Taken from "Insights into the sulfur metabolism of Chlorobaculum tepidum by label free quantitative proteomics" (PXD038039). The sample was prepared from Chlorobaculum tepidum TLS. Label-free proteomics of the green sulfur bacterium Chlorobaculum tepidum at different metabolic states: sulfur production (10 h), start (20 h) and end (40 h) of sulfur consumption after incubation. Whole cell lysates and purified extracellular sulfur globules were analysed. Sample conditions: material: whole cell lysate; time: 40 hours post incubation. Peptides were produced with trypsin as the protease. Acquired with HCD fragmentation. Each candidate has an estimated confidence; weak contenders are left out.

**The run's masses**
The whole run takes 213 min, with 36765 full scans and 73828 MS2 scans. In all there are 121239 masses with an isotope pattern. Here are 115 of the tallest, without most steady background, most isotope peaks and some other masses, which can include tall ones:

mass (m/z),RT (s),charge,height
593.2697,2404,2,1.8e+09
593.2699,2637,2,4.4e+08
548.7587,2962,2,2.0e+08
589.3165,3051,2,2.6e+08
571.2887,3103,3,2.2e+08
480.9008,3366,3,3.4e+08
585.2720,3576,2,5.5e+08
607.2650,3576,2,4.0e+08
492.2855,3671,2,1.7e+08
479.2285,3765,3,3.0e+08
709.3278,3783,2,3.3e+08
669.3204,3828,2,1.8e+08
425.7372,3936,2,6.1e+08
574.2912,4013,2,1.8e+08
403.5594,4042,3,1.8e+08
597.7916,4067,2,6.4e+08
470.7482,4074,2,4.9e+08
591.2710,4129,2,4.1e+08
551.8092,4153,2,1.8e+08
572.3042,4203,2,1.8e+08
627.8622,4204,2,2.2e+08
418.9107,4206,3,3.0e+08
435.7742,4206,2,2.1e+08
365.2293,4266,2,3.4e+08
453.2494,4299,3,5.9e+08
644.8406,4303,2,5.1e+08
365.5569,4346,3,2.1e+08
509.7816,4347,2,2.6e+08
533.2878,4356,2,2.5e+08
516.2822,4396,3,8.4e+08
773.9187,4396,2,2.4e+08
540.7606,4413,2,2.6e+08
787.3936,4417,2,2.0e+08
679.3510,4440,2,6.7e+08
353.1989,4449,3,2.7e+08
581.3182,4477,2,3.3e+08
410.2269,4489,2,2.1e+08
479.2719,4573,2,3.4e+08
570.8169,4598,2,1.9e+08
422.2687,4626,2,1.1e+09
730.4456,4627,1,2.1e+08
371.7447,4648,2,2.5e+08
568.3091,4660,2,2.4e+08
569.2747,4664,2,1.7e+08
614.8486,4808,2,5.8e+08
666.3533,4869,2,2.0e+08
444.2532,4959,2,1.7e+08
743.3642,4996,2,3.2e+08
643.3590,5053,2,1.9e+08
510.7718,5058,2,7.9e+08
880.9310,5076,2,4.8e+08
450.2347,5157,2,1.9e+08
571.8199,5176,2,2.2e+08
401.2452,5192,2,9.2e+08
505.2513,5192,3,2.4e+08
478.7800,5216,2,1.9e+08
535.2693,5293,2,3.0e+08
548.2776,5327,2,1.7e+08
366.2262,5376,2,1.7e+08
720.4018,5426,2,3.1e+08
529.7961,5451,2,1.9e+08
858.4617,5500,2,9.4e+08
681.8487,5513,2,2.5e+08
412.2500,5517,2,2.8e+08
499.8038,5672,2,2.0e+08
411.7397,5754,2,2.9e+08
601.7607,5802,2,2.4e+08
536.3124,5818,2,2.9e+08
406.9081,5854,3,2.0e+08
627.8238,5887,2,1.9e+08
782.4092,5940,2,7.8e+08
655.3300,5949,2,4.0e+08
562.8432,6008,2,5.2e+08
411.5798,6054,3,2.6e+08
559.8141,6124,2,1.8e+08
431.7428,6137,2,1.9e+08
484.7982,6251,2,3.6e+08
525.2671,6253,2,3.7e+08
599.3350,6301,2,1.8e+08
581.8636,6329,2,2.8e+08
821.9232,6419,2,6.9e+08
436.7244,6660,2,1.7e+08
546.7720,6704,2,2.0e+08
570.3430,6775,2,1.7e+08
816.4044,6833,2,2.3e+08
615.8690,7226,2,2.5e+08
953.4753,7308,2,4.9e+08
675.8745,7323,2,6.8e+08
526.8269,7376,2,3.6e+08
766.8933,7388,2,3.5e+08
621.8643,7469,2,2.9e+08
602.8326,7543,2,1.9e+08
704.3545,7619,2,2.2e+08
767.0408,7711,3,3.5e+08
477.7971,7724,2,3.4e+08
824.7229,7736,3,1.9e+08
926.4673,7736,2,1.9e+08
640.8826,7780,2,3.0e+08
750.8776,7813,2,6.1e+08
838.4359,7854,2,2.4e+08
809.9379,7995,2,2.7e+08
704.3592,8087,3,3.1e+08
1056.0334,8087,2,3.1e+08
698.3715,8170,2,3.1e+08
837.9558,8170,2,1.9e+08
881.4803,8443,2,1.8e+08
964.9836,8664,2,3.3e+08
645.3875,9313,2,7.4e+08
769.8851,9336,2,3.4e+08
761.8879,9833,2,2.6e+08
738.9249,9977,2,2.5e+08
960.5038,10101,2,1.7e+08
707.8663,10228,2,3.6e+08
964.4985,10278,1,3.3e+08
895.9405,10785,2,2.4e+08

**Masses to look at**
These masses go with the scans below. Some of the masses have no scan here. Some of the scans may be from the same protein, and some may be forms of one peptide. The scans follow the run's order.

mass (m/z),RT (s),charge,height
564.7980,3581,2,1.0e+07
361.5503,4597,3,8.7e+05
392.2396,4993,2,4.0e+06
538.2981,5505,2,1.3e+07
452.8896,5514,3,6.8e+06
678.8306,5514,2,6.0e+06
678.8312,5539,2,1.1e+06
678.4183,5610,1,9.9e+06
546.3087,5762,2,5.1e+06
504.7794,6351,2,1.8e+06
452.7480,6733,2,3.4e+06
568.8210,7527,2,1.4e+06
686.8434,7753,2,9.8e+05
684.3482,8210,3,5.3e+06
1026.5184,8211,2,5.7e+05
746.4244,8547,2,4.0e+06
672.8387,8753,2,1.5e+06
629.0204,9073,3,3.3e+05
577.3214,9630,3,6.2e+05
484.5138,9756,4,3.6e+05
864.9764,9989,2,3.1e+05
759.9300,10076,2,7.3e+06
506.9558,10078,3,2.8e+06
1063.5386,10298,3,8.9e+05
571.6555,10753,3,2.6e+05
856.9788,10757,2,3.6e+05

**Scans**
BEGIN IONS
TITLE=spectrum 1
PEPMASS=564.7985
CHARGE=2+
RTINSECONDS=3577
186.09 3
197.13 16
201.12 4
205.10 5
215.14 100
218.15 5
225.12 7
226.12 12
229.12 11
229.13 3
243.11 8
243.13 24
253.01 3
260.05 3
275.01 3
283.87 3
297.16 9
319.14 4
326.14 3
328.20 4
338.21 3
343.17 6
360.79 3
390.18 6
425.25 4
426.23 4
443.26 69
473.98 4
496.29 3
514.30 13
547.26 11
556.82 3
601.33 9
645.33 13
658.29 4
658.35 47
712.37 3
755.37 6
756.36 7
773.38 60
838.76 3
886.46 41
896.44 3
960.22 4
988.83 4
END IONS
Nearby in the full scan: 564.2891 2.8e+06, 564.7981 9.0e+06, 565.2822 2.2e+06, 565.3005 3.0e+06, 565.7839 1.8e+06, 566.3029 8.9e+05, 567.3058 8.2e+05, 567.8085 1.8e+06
Potential peptides:
#1 EILDGSAPQAK (prob. 99%)
Ion assignments: a_2 = 215.14 | y_4 = 443.26 | y_8 = 773.38 | y_7 = 658.35 | y_9 = 886.46 | b_2 = 243.13 | y_5 = 514.30 | internal PQ = 226.12 | internal LD = 229.12 | internal APQ = 297.16 | y_6 = 601.33 | b_2-H2O = 225.12 | y_8-H2O = 755.37 | y_2 = 218.15 | y_3-H2O = 328.20 | y_4-H2O = 425.25 | y_4-NH3 = 426.23 | y_2-NH3 = 201.12 | b_3-H2O = 338.21

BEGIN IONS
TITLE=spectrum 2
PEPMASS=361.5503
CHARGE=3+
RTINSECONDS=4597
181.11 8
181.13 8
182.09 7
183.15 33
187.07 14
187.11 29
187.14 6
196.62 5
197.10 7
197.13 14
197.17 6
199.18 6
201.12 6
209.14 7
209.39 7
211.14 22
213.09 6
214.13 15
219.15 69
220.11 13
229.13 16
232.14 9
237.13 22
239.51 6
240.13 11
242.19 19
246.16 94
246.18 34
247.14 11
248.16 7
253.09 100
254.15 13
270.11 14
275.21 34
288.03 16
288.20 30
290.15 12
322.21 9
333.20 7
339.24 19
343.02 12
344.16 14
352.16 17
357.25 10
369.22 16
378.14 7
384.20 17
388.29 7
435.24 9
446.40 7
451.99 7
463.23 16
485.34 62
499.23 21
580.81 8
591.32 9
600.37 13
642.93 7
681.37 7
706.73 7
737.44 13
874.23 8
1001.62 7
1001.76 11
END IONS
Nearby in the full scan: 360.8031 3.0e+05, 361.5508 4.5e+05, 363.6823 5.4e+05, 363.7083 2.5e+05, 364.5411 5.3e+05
Potential peptides:
#1 VFVHDPLKK (prob. 99%)
Ion assignments: a_2 = 219.15 | y_4 = 485.34 | y_2 = 275.21 | internal FVHD = 499.23 | internal PLK = 339.24 | internal FVH = 384.20 | internal VHD = 352.16 | internal HDPL = 463.23 | y_6^2 = 369.22 | y_5 = 600.37 | y_6 = 737.44 | b_2 = 247.14 | y_3 = 388.29

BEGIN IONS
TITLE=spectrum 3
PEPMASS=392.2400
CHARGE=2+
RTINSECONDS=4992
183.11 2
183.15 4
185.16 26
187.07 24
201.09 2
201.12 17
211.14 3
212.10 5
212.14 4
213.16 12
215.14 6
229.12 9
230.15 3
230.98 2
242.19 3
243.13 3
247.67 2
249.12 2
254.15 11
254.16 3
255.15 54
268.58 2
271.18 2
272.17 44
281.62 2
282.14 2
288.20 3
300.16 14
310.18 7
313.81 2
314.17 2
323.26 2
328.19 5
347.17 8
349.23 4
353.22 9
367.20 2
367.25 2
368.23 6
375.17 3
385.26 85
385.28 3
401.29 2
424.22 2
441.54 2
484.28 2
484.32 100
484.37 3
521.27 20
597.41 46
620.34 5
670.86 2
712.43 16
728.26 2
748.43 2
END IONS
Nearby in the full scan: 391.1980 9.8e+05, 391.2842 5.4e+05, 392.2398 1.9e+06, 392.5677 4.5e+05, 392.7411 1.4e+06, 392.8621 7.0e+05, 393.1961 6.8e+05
Potential peptides:
#1 ADLVIPR (prob. 99%)
Ion assignments: y_4 = 484.32 | y_3 = 385.26 | y_2-NH3 = 255.15 | y_5 = 597.41 | y_2 = 272.17 | internal LV-CO = 185.16 | b_2 = 187.07 | internal DL-CO = 201.12 | y_6 = 712.43 | b_3 = 300.16 | internal LV = 213.16 | internal DL = 229.12 | y_3-NH3 = 368.23 | internal DLV = 328.19 | internal IP-CO = 183.15 | y_2-H2O = 254.16 | internal IP = 211.14 | b_3-H2O = 282.14 | y_3-H2O = 367.25
Probably mixed in: IEAIKVPGGYK (3+), giving b_2 = 243.13 | y_2 = 310.18 | b_3 = 314.17 | y_3 = 367.20 | y_4 = 424.22 | y_5 = 521.27 | y_6 = 620.34 | y_7 = 748.43

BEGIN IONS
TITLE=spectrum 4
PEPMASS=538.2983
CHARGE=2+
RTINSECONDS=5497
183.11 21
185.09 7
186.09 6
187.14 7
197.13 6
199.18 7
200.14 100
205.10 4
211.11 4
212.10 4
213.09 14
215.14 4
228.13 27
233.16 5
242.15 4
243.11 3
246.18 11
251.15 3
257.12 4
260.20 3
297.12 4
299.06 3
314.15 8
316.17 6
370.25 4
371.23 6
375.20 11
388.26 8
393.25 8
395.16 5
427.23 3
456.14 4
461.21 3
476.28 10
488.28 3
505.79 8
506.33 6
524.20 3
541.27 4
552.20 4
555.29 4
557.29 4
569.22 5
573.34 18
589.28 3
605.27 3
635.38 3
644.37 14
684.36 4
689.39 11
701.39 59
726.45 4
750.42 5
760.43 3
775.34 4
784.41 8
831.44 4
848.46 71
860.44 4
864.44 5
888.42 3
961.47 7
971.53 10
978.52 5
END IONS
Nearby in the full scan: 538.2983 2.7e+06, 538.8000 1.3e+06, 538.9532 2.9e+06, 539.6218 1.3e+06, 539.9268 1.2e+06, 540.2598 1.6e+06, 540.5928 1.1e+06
Potential peptides:
#1 NLFGAGQQLK (prob. 99%)
Ion assignments: a_2 = 200.14 | y_8 = 848.46 | y_7 = 701.39 | b_2 = 228.13 | y_5 = 573.34 | y_6 = 644.37 | b_3 = 375.20 | internal GQQ = 314.15 | y_3 = 388.26 | internal GQ = 186.09 | y_3-NH3 = 371.23 | internal QL = 242.15 | b_2-NH3 = 211.11 | internal FG = 205.10 | y_3-H2O = 370.25 | y_8-NH3 = 831.44 | internal QQ = 257.12 | internal GQQL = 427.23 | y_2 = 260.20

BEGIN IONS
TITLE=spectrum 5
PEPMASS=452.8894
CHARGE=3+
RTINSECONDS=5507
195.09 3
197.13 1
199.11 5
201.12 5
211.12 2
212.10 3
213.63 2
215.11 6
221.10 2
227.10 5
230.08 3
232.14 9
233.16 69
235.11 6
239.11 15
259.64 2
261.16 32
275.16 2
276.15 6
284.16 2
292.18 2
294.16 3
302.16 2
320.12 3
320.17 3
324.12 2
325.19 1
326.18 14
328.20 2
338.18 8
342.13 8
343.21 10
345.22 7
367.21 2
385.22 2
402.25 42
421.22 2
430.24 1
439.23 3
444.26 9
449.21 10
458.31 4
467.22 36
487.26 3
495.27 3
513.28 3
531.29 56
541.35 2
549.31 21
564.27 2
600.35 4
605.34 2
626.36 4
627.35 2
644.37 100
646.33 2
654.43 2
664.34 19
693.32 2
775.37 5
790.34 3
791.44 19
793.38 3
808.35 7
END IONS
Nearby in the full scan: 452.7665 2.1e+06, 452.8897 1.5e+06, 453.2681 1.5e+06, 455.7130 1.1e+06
Potential peptides:
#1 HTVEPEDFGLGR (prob. 99%)
Ion assignments: y_4 = 402.25 | b_4 = 467.22 | y_5 = 549.31 | y_6 = 664.34 | b_2 = 239.11 | b_4-H2O = 449.21 | y_2 = 232.14 | b_3 = 338.18 | internal PED = 342.13 | y_3 = 345.22 | b_7 = 808.35 | y_2-NH3 = 215.11 | y_7-H2O = 775.37 | b_7-H2O = 790.34 | b_3-H2O = 320.17 | y_7 = 793.38 | a_4 = 439.23 | internal DFG = 320.12 | b_6 = 693.32 | a_2 = 211.12 | y_4-NH3 = 385.22 | y_5^2 = 275.16 | internal PED-H2O = 324.12 | b_2-H2O = 221.10 | b_5 = 564.27 | y_3-NH3 = 328.20 | y_6-H2O = 646.33

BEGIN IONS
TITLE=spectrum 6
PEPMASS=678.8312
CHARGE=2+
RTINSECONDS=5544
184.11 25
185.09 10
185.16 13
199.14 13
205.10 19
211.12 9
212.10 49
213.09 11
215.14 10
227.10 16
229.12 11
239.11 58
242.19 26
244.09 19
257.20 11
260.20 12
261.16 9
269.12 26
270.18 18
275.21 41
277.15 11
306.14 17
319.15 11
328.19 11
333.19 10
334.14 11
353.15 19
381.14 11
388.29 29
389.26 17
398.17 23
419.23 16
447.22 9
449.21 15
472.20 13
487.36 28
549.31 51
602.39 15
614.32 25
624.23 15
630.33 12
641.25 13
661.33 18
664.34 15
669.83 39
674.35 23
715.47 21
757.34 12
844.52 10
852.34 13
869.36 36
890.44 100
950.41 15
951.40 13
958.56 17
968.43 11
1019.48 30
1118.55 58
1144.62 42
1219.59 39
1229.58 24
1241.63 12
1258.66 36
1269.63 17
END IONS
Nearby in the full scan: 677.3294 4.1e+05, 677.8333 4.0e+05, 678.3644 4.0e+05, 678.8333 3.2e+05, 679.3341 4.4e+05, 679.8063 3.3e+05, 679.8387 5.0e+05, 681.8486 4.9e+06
Same neutral mass as scan 5, at another charge. Shared peaks include that scan's b_2, y_5 and y_6.
Potential peptides:
#1 HTVEPEDFGLGR (prob. 99%)
Ion assignments: y_8 = 890.44 | b_2 = 239.11 | y_10 = 1118.55 | y_5 = 549.31 | y_11 = 1219.59 | prec-H2O^2 = 669.83 | y_9 = 1019.48 | y_6 = 664.34 | b_4-H2O = 449.21 | a_2 = 211.12

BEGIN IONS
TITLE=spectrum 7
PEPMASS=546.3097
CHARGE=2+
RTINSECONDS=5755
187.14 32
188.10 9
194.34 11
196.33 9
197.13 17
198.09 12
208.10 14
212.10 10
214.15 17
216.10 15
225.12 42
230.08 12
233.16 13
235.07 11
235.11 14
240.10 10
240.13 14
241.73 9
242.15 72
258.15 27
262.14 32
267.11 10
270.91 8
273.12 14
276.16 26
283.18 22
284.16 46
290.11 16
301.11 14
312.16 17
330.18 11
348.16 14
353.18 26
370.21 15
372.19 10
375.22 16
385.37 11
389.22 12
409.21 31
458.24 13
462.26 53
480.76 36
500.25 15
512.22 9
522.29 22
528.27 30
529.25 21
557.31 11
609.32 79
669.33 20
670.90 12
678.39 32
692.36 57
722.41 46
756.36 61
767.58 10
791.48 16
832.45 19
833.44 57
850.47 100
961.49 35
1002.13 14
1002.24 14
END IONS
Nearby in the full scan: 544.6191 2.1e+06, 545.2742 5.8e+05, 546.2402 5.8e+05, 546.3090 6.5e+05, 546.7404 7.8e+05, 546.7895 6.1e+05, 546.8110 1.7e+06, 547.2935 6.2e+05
Potential peptides:
#1 LQQIFSVEK (prob. 99%)
Ion assignments: y_7 = 850.47 | y_5 = 609.32 | b_2 = 242.15 | y_7-NH3 = 833.44 | y_4 = 462.26 | y_6 = 722.41 | b_2-NH3 = 225.12 | y_8-H2O^2 = 480.76 | y_8-NH3 = 961.49 | y_2-H2O = 258.15 | y_2 = 276.16 | b_3-NH3 = 353.18 | y_7-H2O = 832.45 | a_2 = 214.15 | y_3 = 375.22 | b_3 = 370.21 | internal FS = 235.11 | internal QIF = 389.22

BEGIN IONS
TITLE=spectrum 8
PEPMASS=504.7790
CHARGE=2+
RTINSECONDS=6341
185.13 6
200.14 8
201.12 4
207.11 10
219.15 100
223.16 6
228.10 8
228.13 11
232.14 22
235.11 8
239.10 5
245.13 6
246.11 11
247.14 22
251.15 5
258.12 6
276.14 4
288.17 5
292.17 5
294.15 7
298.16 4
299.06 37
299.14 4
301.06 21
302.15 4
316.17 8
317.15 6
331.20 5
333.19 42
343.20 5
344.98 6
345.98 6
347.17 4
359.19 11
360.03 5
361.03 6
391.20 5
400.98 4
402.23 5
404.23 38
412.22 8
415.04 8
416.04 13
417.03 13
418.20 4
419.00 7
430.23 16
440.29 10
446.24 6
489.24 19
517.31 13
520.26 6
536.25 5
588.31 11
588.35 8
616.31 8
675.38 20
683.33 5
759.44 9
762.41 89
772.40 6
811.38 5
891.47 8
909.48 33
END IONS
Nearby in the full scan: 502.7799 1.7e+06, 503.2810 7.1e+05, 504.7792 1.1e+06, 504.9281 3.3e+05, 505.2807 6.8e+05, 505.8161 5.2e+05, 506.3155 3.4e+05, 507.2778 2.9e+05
Potential peptides:
#1 VFSSAIAWK (prob. 99%)
Ion assignments: a_2 = 219.15 | y_7 = 762.41 | y_2 = 333.19 | y_3 = 404.23 | y_8 = 909.48 | b_2 = 247.14 | y_6 = 675.38 | y_4 = 517.31 | internal SSA = 246.11 | internal SSAI = 359.19 | internal FS-CO = 207.11 | y_8-H2O = 891.47 | y_5 = 588.35 | b_3-H2O = 316.17 | internal SSA-H2O = 228.10 | internal FS = 235.11 | internal AI = 185.13 | internal AW = 258.12 | y_8-H2O^2 = 446.24 | internal SAIA = 343.20

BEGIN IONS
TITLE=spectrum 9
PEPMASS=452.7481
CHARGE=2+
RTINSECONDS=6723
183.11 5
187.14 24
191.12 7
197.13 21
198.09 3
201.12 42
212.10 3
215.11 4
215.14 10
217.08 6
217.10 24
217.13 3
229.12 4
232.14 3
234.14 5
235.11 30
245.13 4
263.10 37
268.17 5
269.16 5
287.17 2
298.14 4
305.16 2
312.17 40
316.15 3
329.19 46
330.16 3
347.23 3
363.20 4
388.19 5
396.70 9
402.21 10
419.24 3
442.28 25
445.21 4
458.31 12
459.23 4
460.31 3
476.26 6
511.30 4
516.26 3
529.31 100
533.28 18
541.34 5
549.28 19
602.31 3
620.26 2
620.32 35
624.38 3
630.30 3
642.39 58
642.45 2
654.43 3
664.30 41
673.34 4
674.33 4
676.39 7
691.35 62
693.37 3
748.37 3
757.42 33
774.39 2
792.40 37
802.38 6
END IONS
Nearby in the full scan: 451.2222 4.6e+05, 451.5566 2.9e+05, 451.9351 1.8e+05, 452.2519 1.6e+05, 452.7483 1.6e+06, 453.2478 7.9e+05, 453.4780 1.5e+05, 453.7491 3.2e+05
Potential peptides:
#1 FDISLPGR (prob. 99%)
Ion assignments: y_5 = 529.31 | y_6 = 642.39 | y_3 = 329.19 | internal IS = 201.12 | y_3-NH3 = 312.17 | b_2 = 263.10 | y_7 = 757.42 | a_2 = 235.11 | y_4 = 442.28 | internal LPG = 268.17 | internal IS-H2O = 183.11 | internal DI = 229.12 | internal DIS-H2O = 298.14 | y_2-NH3 = 215.11 | b_4-H2O = 445.21 | y_5-H2O = 511.30 | internal DIS = 316.15 | y_2 = 232.14 | y_6-H2O = 624.38

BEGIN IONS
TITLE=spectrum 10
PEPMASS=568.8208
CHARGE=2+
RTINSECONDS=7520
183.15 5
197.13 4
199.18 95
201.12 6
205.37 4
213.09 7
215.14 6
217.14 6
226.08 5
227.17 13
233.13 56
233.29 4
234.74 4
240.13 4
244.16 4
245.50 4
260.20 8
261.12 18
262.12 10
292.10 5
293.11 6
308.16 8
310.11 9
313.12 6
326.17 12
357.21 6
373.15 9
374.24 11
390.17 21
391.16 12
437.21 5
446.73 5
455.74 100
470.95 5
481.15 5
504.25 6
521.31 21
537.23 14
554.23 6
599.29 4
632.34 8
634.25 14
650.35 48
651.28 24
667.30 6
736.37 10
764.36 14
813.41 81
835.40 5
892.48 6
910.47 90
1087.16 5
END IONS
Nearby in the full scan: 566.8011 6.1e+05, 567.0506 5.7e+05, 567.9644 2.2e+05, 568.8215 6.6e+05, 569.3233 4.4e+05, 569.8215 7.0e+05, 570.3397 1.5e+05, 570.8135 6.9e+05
Potential peptides:
#1 LIPYEFNIK (prob. 99%)
Ion assignments: y_7^2 = 455.74 | a_2 = 199.18 | y_7 = 910.47 | y_6 = 813.41 | internal PY-CO = 233.13 | y_5 = 650.35 | internal PYEFN = 651.28 | internal PYE = 390.17 | y_4 = 521.31 | internal PY = 261.12 | internal PYEFNI = 764.36 | internal PYEF = 537.23 | b_2 = 227.17 | internal EFN = 391.16 | y_3 = 374.24 | internal FN = 262.12 | internal EFN-H2O = 373.15 | y_2 = 260.20 | y_5-H2O = 632.34 | internal YE = 293.11 | y_3-NH3 = 357.21 | internal EFNI = 504.25 | internal YEFN = 554.23 | y_7-H2O^2 = 446.73

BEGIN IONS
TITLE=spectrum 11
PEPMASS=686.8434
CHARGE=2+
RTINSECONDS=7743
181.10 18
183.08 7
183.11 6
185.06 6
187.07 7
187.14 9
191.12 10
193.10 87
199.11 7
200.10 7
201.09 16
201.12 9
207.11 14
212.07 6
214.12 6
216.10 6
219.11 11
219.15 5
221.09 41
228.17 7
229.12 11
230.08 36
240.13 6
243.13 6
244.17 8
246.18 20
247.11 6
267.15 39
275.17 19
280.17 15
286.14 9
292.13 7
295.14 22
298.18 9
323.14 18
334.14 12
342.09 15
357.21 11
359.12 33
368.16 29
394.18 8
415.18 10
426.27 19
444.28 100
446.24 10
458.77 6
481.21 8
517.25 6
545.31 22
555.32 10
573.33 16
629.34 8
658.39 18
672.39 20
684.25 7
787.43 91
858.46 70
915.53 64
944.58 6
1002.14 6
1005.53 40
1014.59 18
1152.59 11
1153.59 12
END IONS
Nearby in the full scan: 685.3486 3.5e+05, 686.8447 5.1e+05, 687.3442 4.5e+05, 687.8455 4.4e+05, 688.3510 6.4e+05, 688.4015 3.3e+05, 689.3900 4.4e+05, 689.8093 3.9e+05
Potential peptides:
#1 GYFFADVEPTVK (prob. 99%)
Ion assignments: y_4 = 444.28 | y_7 = 787.43 | a_2 = 193.10 | y_8 = 858.46 | b_2 = 221.09 | y_9 = 1005.53 | internal FF-CO = 267.15 | b_3 = 368.16 | internal FF = 295.14 | y_2 = 246.18 | y_6 = 672.39 | y_4-H2O = 426.27 | internal PT-H2O = 181.10 | y_5 = 573.33 | internal PTV-H2O = 280.17 | y_10 M+1 = 1153.59 | internal FAD = 334.14 | internal FA = 219.11 | internal VE = 229.12 | y_10 = 1152.59 | internal ADVE = 415.18 | internal FA-CO = 191.12 | y_5-H2O = 555.32 | internal PTV = 298.18 | internal ADV = 286.14 | internal TV = 201.12 | internal FFAD = 481.21 | y_2-H2O = 228.17 | internal PT = 199.11 | internal AD = 187.07 | internal TV-H2O = 183.11

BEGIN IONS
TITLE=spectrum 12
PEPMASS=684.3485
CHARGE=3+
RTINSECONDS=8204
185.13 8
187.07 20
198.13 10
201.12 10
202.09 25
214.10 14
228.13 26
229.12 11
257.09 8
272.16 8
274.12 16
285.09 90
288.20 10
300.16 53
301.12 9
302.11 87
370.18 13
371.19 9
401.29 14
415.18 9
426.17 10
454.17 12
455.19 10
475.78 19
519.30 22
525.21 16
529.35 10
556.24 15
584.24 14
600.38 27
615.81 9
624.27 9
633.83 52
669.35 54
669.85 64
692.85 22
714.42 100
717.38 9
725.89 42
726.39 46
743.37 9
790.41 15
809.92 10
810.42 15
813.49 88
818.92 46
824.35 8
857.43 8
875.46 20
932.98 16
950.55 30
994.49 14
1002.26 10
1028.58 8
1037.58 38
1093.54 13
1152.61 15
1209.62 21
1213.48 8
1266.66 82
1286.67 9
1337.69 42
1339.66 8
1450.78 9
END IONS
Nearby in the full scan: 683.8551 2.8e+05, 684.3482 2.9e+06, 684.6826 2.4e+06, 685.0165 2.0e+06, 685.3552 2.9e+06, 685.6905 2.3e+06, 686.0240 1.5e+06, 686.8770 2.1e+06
Potential peptides:
#1 WDIGELAGGDSHVNAQIIR (prob. 99%)
Ion assignments: y_6 = 714.42 | y_7 = 813.49 | b_2 = 302.11 | y_12 = 1266.66 | y_13^2 M+1 = 669.85 | y_13^2 = 669.35 | internal IGE = 300.16 | y_12^2 = 633.83 | y_14^2 M+1 = 726.39 | y_16^2 = 818.92 | y_14^2 = 725.89 | y_13 = 1337.69 | y_9 = 1037.58 | y_8 = 950.55 | y_5 = 600.38 | y_9^2 = 519.30 | y_11 = 1209.62 | y_17^2 = 875.46 | internal GE = 187.07 | y_8^2 = 475.78 | a_2 = 274.12 | y_18^2 = 932.98 | y_10 = 1152.61 | y_15^2 = 790.41 | y_16-NH3^2 = 810.42 | y_3 = 401.29 | internal DI = 229.12 | y_4 = 529.35 | y_16-H2O^2 = 809.92 | y_2 = 288.20 | internal DI-CO = 201.12 | internal DIGE = 415.18 | internal AGGD = 301.12 | y_14 = 1450.78 | internal GELA = 371.19 | y_14-NH3^2 = 717.38 | internal LA = 185.13

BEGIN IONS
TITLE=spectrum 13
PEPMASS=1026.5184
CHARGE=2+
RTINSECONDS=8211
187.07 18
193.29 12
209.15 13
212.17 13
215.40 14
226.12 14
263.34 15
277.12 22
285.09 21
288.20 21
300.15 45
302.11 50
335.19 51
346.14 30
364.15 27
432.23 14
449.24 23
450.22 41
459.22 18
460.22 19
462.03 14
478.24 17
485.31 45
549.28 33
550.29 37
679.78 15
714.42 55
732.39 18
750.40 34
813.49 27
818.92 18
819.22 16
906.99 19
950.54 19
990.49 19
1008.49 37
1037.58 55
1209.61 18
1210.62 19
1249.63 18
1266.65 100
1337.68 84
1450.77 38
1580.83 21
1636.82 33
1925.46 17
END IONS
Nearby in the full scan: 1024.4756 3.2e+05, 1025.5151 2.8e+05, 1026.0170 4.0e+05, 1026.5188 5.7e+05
Potential peptides:
#1 WDIGELAGGDSHVNAQIIR isolated at M+1 (prob. 99%)
Ion assignments: y_12 = 1266.65 | y_13 = 1337.68 | y_9 = 1037.58 | y_6 = 714.42 | b_2 = 302.11 | internal IGE = 300.15 | y_14 = 1450.77 | y_16 = 1636.82 | y_7 = 813.49 | y_2 = 288.20 | y_11 M+1 = 1210.62 | y_8 = 950.54 | y_11 = 1209.61 | y_12-NH3 = 1249.63 | y_16^2 = 818.92 | internal GE = 187.07

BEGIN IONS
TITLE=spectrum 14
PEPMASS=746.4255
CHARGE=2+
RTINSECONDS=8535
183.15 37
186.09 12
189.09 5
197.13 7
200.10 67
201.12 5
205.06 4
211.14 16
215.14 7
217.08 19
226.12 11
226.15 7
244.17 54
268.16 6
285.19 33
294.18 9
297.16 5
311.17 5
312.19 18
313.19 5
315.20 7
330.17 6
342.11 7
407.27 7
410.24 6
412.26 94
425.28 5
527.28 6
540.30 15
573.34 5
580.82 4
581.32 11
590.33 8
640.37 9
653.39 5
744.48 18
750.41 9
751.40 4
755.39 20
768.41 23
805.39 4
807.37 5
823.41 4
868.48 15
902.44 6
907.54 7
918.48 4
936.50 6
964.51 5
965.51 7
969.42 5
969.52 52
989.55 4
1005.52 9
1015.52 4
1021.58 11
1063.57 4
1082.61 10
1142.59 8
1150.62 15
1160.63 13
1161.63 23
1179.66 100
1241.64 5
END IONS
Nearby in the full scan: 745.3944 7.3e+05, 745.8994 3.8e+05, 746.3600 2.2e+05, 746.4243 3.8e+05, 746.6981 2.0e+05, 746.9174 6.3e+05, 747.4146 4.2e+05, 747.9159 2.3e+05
Potential peptides:
#1 AGAIPITIDLDPAPK (prob. 99%)
Ion assignments: y_11 = 1179.66 | y_4 = 412.26 | b_3 = 200.10 | y_2 = 244.17 | y_9 = 969.52 | internal IP-CO = 183.15 | a_4 = 285.19 | y_7 = 755.39 | internal PIT = 312.19 | internal IP = 211.14 | internal PITID = 540.30 | y_8 = 868.48 | y_10 = 1082.61 | y_6 = 640.37 | internal PIT-H2O = 294.18 | y_11^2 = 590.33 | y_3 = 315.20 | internal IT-H2O = 197.13 | internal IT = 215.14 | y_2-H2O = 226.15 | b_5 = 410.24 | internal TID = 330.17 | y_5 = 527.28 | internal IPIT = 425.28 | internal PITIDL = 653.39 | b_4 = 313.19
Probably mixed in: ATAVENYPFLIVR (2+), giving y_6 = 744.48 | y_7 = 907.54 | y_8 = 1021.58 | y_9 = 1150.62

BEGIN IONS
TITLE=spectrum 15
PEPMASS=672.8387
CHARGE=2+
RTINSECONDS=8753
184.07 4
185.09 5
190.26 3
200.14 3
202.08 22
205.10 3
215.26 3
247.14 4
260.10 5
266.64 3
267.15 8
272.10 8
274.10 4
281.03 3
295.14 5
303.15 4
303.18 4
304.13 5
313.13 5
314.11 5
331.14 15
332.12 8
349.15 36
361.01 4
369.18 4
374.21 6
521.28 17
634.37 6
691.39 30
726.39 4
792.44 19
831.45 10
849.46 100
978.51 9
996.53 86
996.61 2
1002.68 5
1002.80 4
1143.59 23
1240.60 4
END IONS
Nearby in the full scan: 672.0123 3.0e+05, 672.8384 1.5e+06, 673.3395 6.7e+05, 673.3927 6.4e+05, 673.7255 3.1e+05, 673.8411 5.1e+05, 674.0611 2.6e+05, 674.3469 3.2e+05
Potential peptides:
#1 NSFFGTGLFAGAR (prob. 99%)
Ion assignments: y_9 = 849.46 | y_10 = 996.53 | b_3 = 349.15 | y_7 = 691.39 | y_11 = 1143.59 | b_2 = 202.08 | y_8 = 792.44 | y_5 = 521.28 | b_3-H2O = 331.14 | y_9-H2O = 831.45 | y_10-H2O = 978.51 | b_3-NH3 = 332.12 | internal FF-CO = 267.15 | y_4 = 374.21 | y_6 = 634.37 | internal FF = 295.14 | y_3 = 303.18 | b_2-H2O = 184.07 | internal FG = 205.10

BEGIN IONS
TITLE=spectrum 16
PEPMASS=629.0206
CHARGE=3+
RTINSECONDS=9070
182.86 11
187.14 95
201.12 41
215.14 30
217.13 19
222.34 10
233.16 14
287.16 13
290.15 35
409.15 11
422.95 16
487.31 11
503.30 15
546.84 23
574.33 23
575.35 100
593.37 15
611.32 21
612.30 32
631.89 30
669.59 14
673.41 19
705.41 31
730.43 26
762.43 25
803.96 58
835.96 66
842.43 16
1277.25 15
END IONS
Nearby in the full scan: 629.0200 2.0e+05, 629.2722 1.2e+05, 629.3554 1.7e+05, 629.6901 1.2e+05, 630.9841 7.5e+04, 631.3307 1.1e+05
Potential peptides:
#1 TIFNM[+15.9949]LGPIINPAGVRR (prob. 90%)
Ion assignments: y_11^2 = 575.35 | a_2 = 187.14 | y_15^2 = 835.96 | y_15-CH4SO^2 = 803.96 | y_13^2 = 705.41 | b_2 = 215.14 | y_12^2 = 631.89 | y_14-CH4SO^2 = 730.43 | y_14^2 = 762.43 | y_10^2 = 546.84 | y_13-CH4SO^2 = 673.41 | internal FNM[+15.9949] = 409.15 | y_4 = 487.31

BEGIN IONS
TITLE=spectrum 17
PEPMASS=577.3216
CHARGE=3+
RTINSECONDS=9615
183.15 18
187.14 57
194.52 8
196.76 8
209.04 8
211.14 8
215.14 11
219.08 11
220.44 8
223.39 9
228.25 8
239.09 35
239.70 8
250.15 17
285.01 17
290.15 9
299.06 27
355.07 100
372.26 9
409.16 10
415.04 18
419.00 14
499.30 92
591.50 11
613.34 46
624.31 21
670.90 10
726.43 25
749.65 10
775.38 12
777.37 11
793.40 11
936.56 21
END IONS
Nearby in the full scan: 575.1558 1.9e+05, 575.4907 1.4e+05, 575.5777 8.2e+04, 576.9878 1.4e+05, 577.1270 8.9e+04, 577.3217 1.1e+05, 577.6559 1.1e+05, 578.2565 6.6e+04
Potential peptides:
#1 TIFNM[+15.9949]LGPIINPAGVR isolated at M+1 (prob. 90%)
Ion assignments: y_5 = 499.30 | a_2 = 187.14 | y_6 = 613.34 | y_7 = 726.43 | y_9 = 936.56 | internal PI-CO = 183.15 | y_5^2 = 250.15 | b_7-H2O = 775.38 | b_2 = 215.14 | b_7 = 793.40 | internal FNM[+15.9949] = 409.16 | internal PI = 211.14

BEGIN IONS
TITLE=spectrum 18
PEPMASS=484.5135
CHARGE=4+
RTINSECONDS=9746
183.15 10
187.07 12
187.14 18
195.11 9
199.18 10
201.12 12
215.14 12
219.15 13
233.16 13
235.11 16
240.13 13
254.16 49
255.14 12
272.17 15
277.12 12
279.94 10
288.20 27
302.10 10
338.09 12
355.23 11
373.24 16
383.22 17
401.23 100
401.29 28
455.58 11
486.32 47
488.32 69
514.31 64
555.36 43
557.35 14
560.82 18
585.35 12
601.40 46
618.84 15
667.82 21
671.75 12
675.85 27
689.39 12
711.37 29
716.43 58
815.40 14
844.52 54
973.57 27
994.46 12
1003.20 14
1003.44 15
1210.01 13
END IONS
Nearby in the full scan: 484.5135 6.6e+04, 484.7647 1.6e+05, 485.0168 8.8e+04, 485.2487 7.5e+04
Potential peptides:
#1 RPFIADDFEKDISLIR (prob. 99%)
Ion assignments: b_3 = 401.23 | y_4 = 488.32 | b_4 = 514.31 | y_6 = 716.43 | y_7 = 844.52 | b_2 = 254.16 | a_4 = 486.32 | y_5 = 601.40 | y_12^2 = 711.37 | y_3 = 401.29 | y_2 = 288.20 | y_8 = 973.57 | y_11^2 = 675.85 | b_11^2 = 667.82 | y_9^2 = 560.82 | b_3-H2O = 383.22 | a_3 = 373.24 | a_5 = 557.35 | b_7 = 815.40 | b_5 = 585.35 | internal AD = 187.07 | internal IS = 201.12 | internal FE = 277.12 | internal ADD = 302.10

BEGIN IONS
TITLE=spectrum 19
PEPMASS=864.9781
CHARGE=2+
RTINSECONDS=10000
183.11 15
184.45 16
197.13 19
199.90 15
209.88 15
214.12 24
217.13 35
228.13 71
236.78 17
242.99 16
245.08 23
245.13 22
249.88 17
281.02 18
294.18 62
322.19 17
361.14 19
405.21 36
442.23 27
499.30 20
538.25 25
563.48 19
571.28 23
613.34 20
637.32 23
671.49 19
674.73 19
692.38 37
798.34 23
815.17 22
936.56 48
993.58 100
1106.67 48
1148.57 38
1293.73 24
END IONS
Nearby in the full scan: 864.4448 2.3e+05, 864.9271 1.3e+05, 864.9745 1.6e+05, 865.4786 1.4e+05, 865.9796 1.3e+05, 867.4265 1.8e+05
Potential peptides:
#1 TIFNM[+15.9949]LGPIINPAGVR (prob. 90%)
Ion assignments: y_10 = 993.58 | internal AGV = 228.13 | y_11 = 1106.67 | y_9 = 936.56 | y_6 = 613.34 | y_5 = 499.30 | b_2-H2O = 197.13

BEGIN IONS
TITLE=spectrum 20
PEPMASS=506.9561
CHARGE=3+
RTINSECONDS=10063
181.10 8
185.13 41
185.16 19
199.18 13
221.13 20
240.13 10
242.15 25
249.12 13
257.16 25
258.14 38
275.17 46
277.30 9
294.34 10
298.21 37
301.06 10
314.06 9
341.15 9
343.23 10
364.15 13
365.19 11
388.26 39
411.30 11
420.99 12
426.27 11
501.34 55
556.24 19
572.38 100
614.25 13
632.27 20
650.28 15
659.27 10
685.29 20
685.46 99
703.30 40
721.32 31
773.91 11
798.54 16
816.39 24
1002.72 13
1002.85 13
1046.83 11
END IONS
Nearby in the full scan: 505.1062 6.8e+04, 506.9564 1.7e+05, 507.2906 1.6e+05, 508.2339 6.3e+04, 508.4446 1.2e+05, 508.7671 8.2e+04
Potential peptides:
#1 FTDAGTGAILALLQK (prob. 99%)
Ion assignments: y_5 = 572.38 | y_6 = 685.46 | y_4 = 501.34 | y_2 = 275.17 | internal AI = 185.13 | b_8-H2O = 703.30 | y_3 = 388.26 | y_2-NH3 = 258.14 | internal AIL = 298.21 | b_8 = 721.32 | y_2-H2O = 257.16 | internal LQ = 242.15 | b_9-H2O = 816.39 | a_2 = 221.13 | b_7-H2O = 632.27 | y_7 = 798.54 | b_7 = 650.28 | b_3 = 364.15 | b_2 = 249.12 | internal ALLQ = 426.27 | internal ILAL = 411.30 | y_6^2 = 343.23

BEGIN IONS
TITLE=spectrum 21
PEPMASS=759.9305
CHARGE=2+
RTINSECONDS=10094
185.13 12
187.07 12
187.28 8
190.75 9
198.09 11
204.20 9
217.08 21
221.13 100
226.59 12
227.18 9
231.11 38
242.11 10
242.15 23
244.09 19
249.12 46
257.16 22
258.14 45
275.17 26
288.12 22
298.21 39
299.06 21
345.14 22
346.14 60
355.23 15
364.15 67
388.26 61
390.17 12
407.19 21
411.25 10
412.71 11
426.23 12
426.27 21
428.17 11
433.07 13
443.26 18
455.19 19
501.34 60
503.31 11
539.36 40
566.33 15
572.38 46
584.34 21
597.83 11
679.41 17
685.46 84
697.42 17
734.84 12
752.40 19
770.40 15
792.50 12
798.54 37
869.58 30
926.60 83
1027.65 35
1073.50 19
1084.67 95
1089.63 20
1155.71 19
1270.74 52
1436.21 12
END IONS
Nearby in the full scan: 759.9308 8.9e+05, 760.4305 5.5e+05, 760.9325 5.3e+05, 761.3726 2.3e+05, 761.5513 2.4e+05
Same neutral mass as scan 20, at another charge. Recurring here: scan 20's b_2, b_3, y_2, y_3, y_4, y_5, y_6 and y_7.
Potential peptides:
#1 FTDAGTGAILALLQK (prob. 99%)
Ion assignments: a_2 = 221.13 | y_11 = 1084.67 | y_6 = 685.46 | y_9 = 926.60 | b_3 = 364.15 | y_3 = 388.26 | y_4 = 501.34 | b_3-H2O = 346.14 | y_13 = 1270.74 | y_5 = 572.38 | b_2 = 249.12 | y_2-NH3 = 258.14 | internal AIL = 298.21 | b_2-H2O = 231.11 | y_7 = 798.54 | y_10 = 1027.65 | y_8 = 869.58 | y_2 = 275.17 | internal LQ = 242.15 | internal TDA = 288.12 | internal TDAG = 345.14 | y_2-H2O = 257.16 | internal ALLQ = 426.27 | internal TD = 217.08 | y_12 = 1155.71 | internal DAG = 244.09 | internal LLQ = 355.23 | internal AI = 185.13 | internal DA = 187.07 | internal IL = 227.18

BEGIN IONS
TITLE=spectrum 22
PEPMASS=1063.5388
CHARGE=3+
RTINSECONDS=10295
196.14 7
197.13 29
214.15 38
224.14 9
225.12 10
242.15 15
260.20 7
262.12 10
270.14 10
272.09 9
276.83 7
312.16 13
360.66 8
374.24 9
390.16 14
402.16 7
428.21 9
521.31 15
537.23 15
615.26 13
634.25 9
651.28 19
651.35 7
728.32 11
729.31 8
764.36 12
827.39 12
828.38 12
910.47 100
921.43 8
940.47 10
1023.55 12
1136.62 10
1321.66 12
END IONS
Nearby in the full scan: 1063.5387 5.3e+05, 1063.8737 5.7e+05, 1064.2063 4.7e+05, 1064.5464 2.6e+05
Relative to scan 10, this peptide measures about 2051.97 Da heavier. Recurring here: that scan's y_2, y_3, y_4 and y_7.
Potential peptides:
#1 QLSSDTNVLSSLSADQYDKLIPYEFNIK (prob. 90%)
Ion assignments: y_7 = 910.47 | a_2 = 214.15 | internal PYEFN = 651.28 | b_2 = 242.15 | internal PYEF = 537.23 | y_4 = 521.31 | internal PYE = 390.16 | b_3-NH3 = 312.16 | b_6-NH3 = 615.26 | internal PYEFNI = 764.36 | b_8-H2O = 827.39 | y_8 = 1023.55 | b_8-NH3 = 828.38 | b_7-H2O = 728.32 | b_9-H2O = 940.47 | internal FN = 262.12 | y_9 = 1136.62 | b_2-NH3 = 225.12 | y_3 = 374.24 | b_2-H2O = 224.14 | y_2 = 260.20 | internal SADQ = 402.16

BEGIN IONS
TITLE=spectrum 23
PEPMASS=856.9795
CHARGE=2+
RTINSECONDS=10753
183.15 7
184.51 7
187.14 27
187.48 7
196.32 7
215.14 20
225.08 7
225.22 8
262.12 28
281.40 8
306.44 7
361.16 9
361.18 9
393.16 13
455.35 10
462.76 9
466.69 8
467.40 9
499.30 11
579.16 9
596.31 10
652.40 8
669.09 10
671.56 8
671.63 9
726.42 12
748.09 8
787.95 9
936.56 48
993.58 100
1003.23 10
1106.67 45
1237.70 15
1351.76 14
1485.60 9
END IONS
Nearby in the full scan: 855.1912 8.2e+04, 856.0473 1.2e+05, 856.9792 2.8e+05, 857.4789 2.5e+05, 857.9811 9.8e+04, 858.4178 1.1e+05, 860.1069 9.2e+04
Against scan 19, this peptide measures about 16.00 Da lighter. Shared peaks include scan 19's y_5, y_9, y_10 and y_11.
Potential peptides:
#1 TIFNMLGPIINPAGVR (prob. 99%)
Ion assignments: y_10 = 993.58 | y_9 = 936.56 | y_11 = 1106.67 | internal FN = 262.12 | a_2 = 187.14 | b_2 = 215.14 | y_12 = 1237.70 | y_13 = 1351.76 | internal FNM = 393.16 | y_7 = 726.42 | y_5 = 499.30 | y_6-NH3 = 596.31

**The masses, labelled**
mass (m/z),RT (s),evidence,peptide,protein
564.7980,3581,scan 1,EILDGSAPQAK,trpD
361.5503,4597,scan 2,VFVHDPLKK,POTRA domain-containing protein (Q8KBW3)
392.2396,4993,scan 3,ADLVIPR,POTRA domain-containing protein (Q8KBW3)
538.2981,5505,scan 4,NLFGAGQQLK,POTRA domain-containing protein (Q8KBW3)
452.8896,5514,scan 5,HTVEPEDFGLGR,trpD
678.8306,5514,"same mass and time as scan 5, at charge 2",HTVEPEDFGLGR,trpD
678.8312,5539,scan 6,HTVEPEDFGLGR,trpD
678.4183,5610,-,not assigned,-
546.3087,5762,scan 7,LQQIFSVEK,POTRA domain-containing protein (Q8KBW3)
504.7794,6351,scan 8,VFSSAIAWK,POTRA domain-containing protein (Q8KBW3)
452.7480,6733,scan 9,FDISLPGR,POTRA domain-containing protein (Q8KBW3)
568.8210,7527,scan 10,LIPYEFNIK,POTRA domain-containing protein (Q8KBW3)
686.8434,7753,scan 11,GYFFADVEPTVK,POTRA domain-containing protein (Q8KBW3)
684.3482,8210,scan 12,WDIGELAGGDSHVNAQIIR,trpD
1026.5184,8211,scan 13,WDIGELAGGDSHVNAQIIR isolated at M+1,trpD
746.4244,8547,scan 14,AGAIPITIDLDPAPK,POTRA domain-containing protein (Q8KBW3)
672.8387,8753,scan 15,NSFFGTGLFAGAR,POTRA domain-containing protein (Q8KBW3)
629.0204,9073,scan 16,TIFNM[+15.9949]LGPIINPAGVRR,trpD
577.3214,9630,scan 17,TIFNM[+15.9949]LGPIINPAGVR isolated at M+1,trpD
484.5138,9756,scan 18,RPFIADDFEKDISLIR,POTRA domain-containing protein (Q8KBW3)
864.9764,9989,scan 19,TIFNM[+15.9949]LGPIINPAGVR,trpD
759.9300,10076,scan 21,FTDAGTGAILALLQK,trpD
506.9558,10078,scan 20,FTDAGTGAILALLQK,trpD
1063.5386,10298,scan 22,QLSSDTNVLSSLSADQYDKLIPYEFNIK,POTRA domain-containing protein (Q8KBW3)
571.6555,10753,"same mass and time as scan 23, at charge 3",TIFNMLGPIINPAGVR,trpD
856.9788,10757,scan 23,TIFNMLGPIINPAGVR,trpD

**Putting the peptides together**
- Scans 1, 5, 6, 12, 13, 16, 17, 19, 20, 21 and 23: 6 peptides of Anthranilate phosphoribosyltransferase (trpD, Q8KC17). These scans cover residues 33-47, 173-189 and 250-291 of its 351 residues.
- Scans 2, 3, 4, 7, 8, 9, 10, 11, 14, 15, 18 and 22: 12 peptides of POTRA domain-containing protein (CT1669, Q8KBW3). These scans cover residues 71-99, 106-117, 165-173, 213-220, 228-236, 264-272, 307-321, 349-358 and 366-400 of its 743 residues.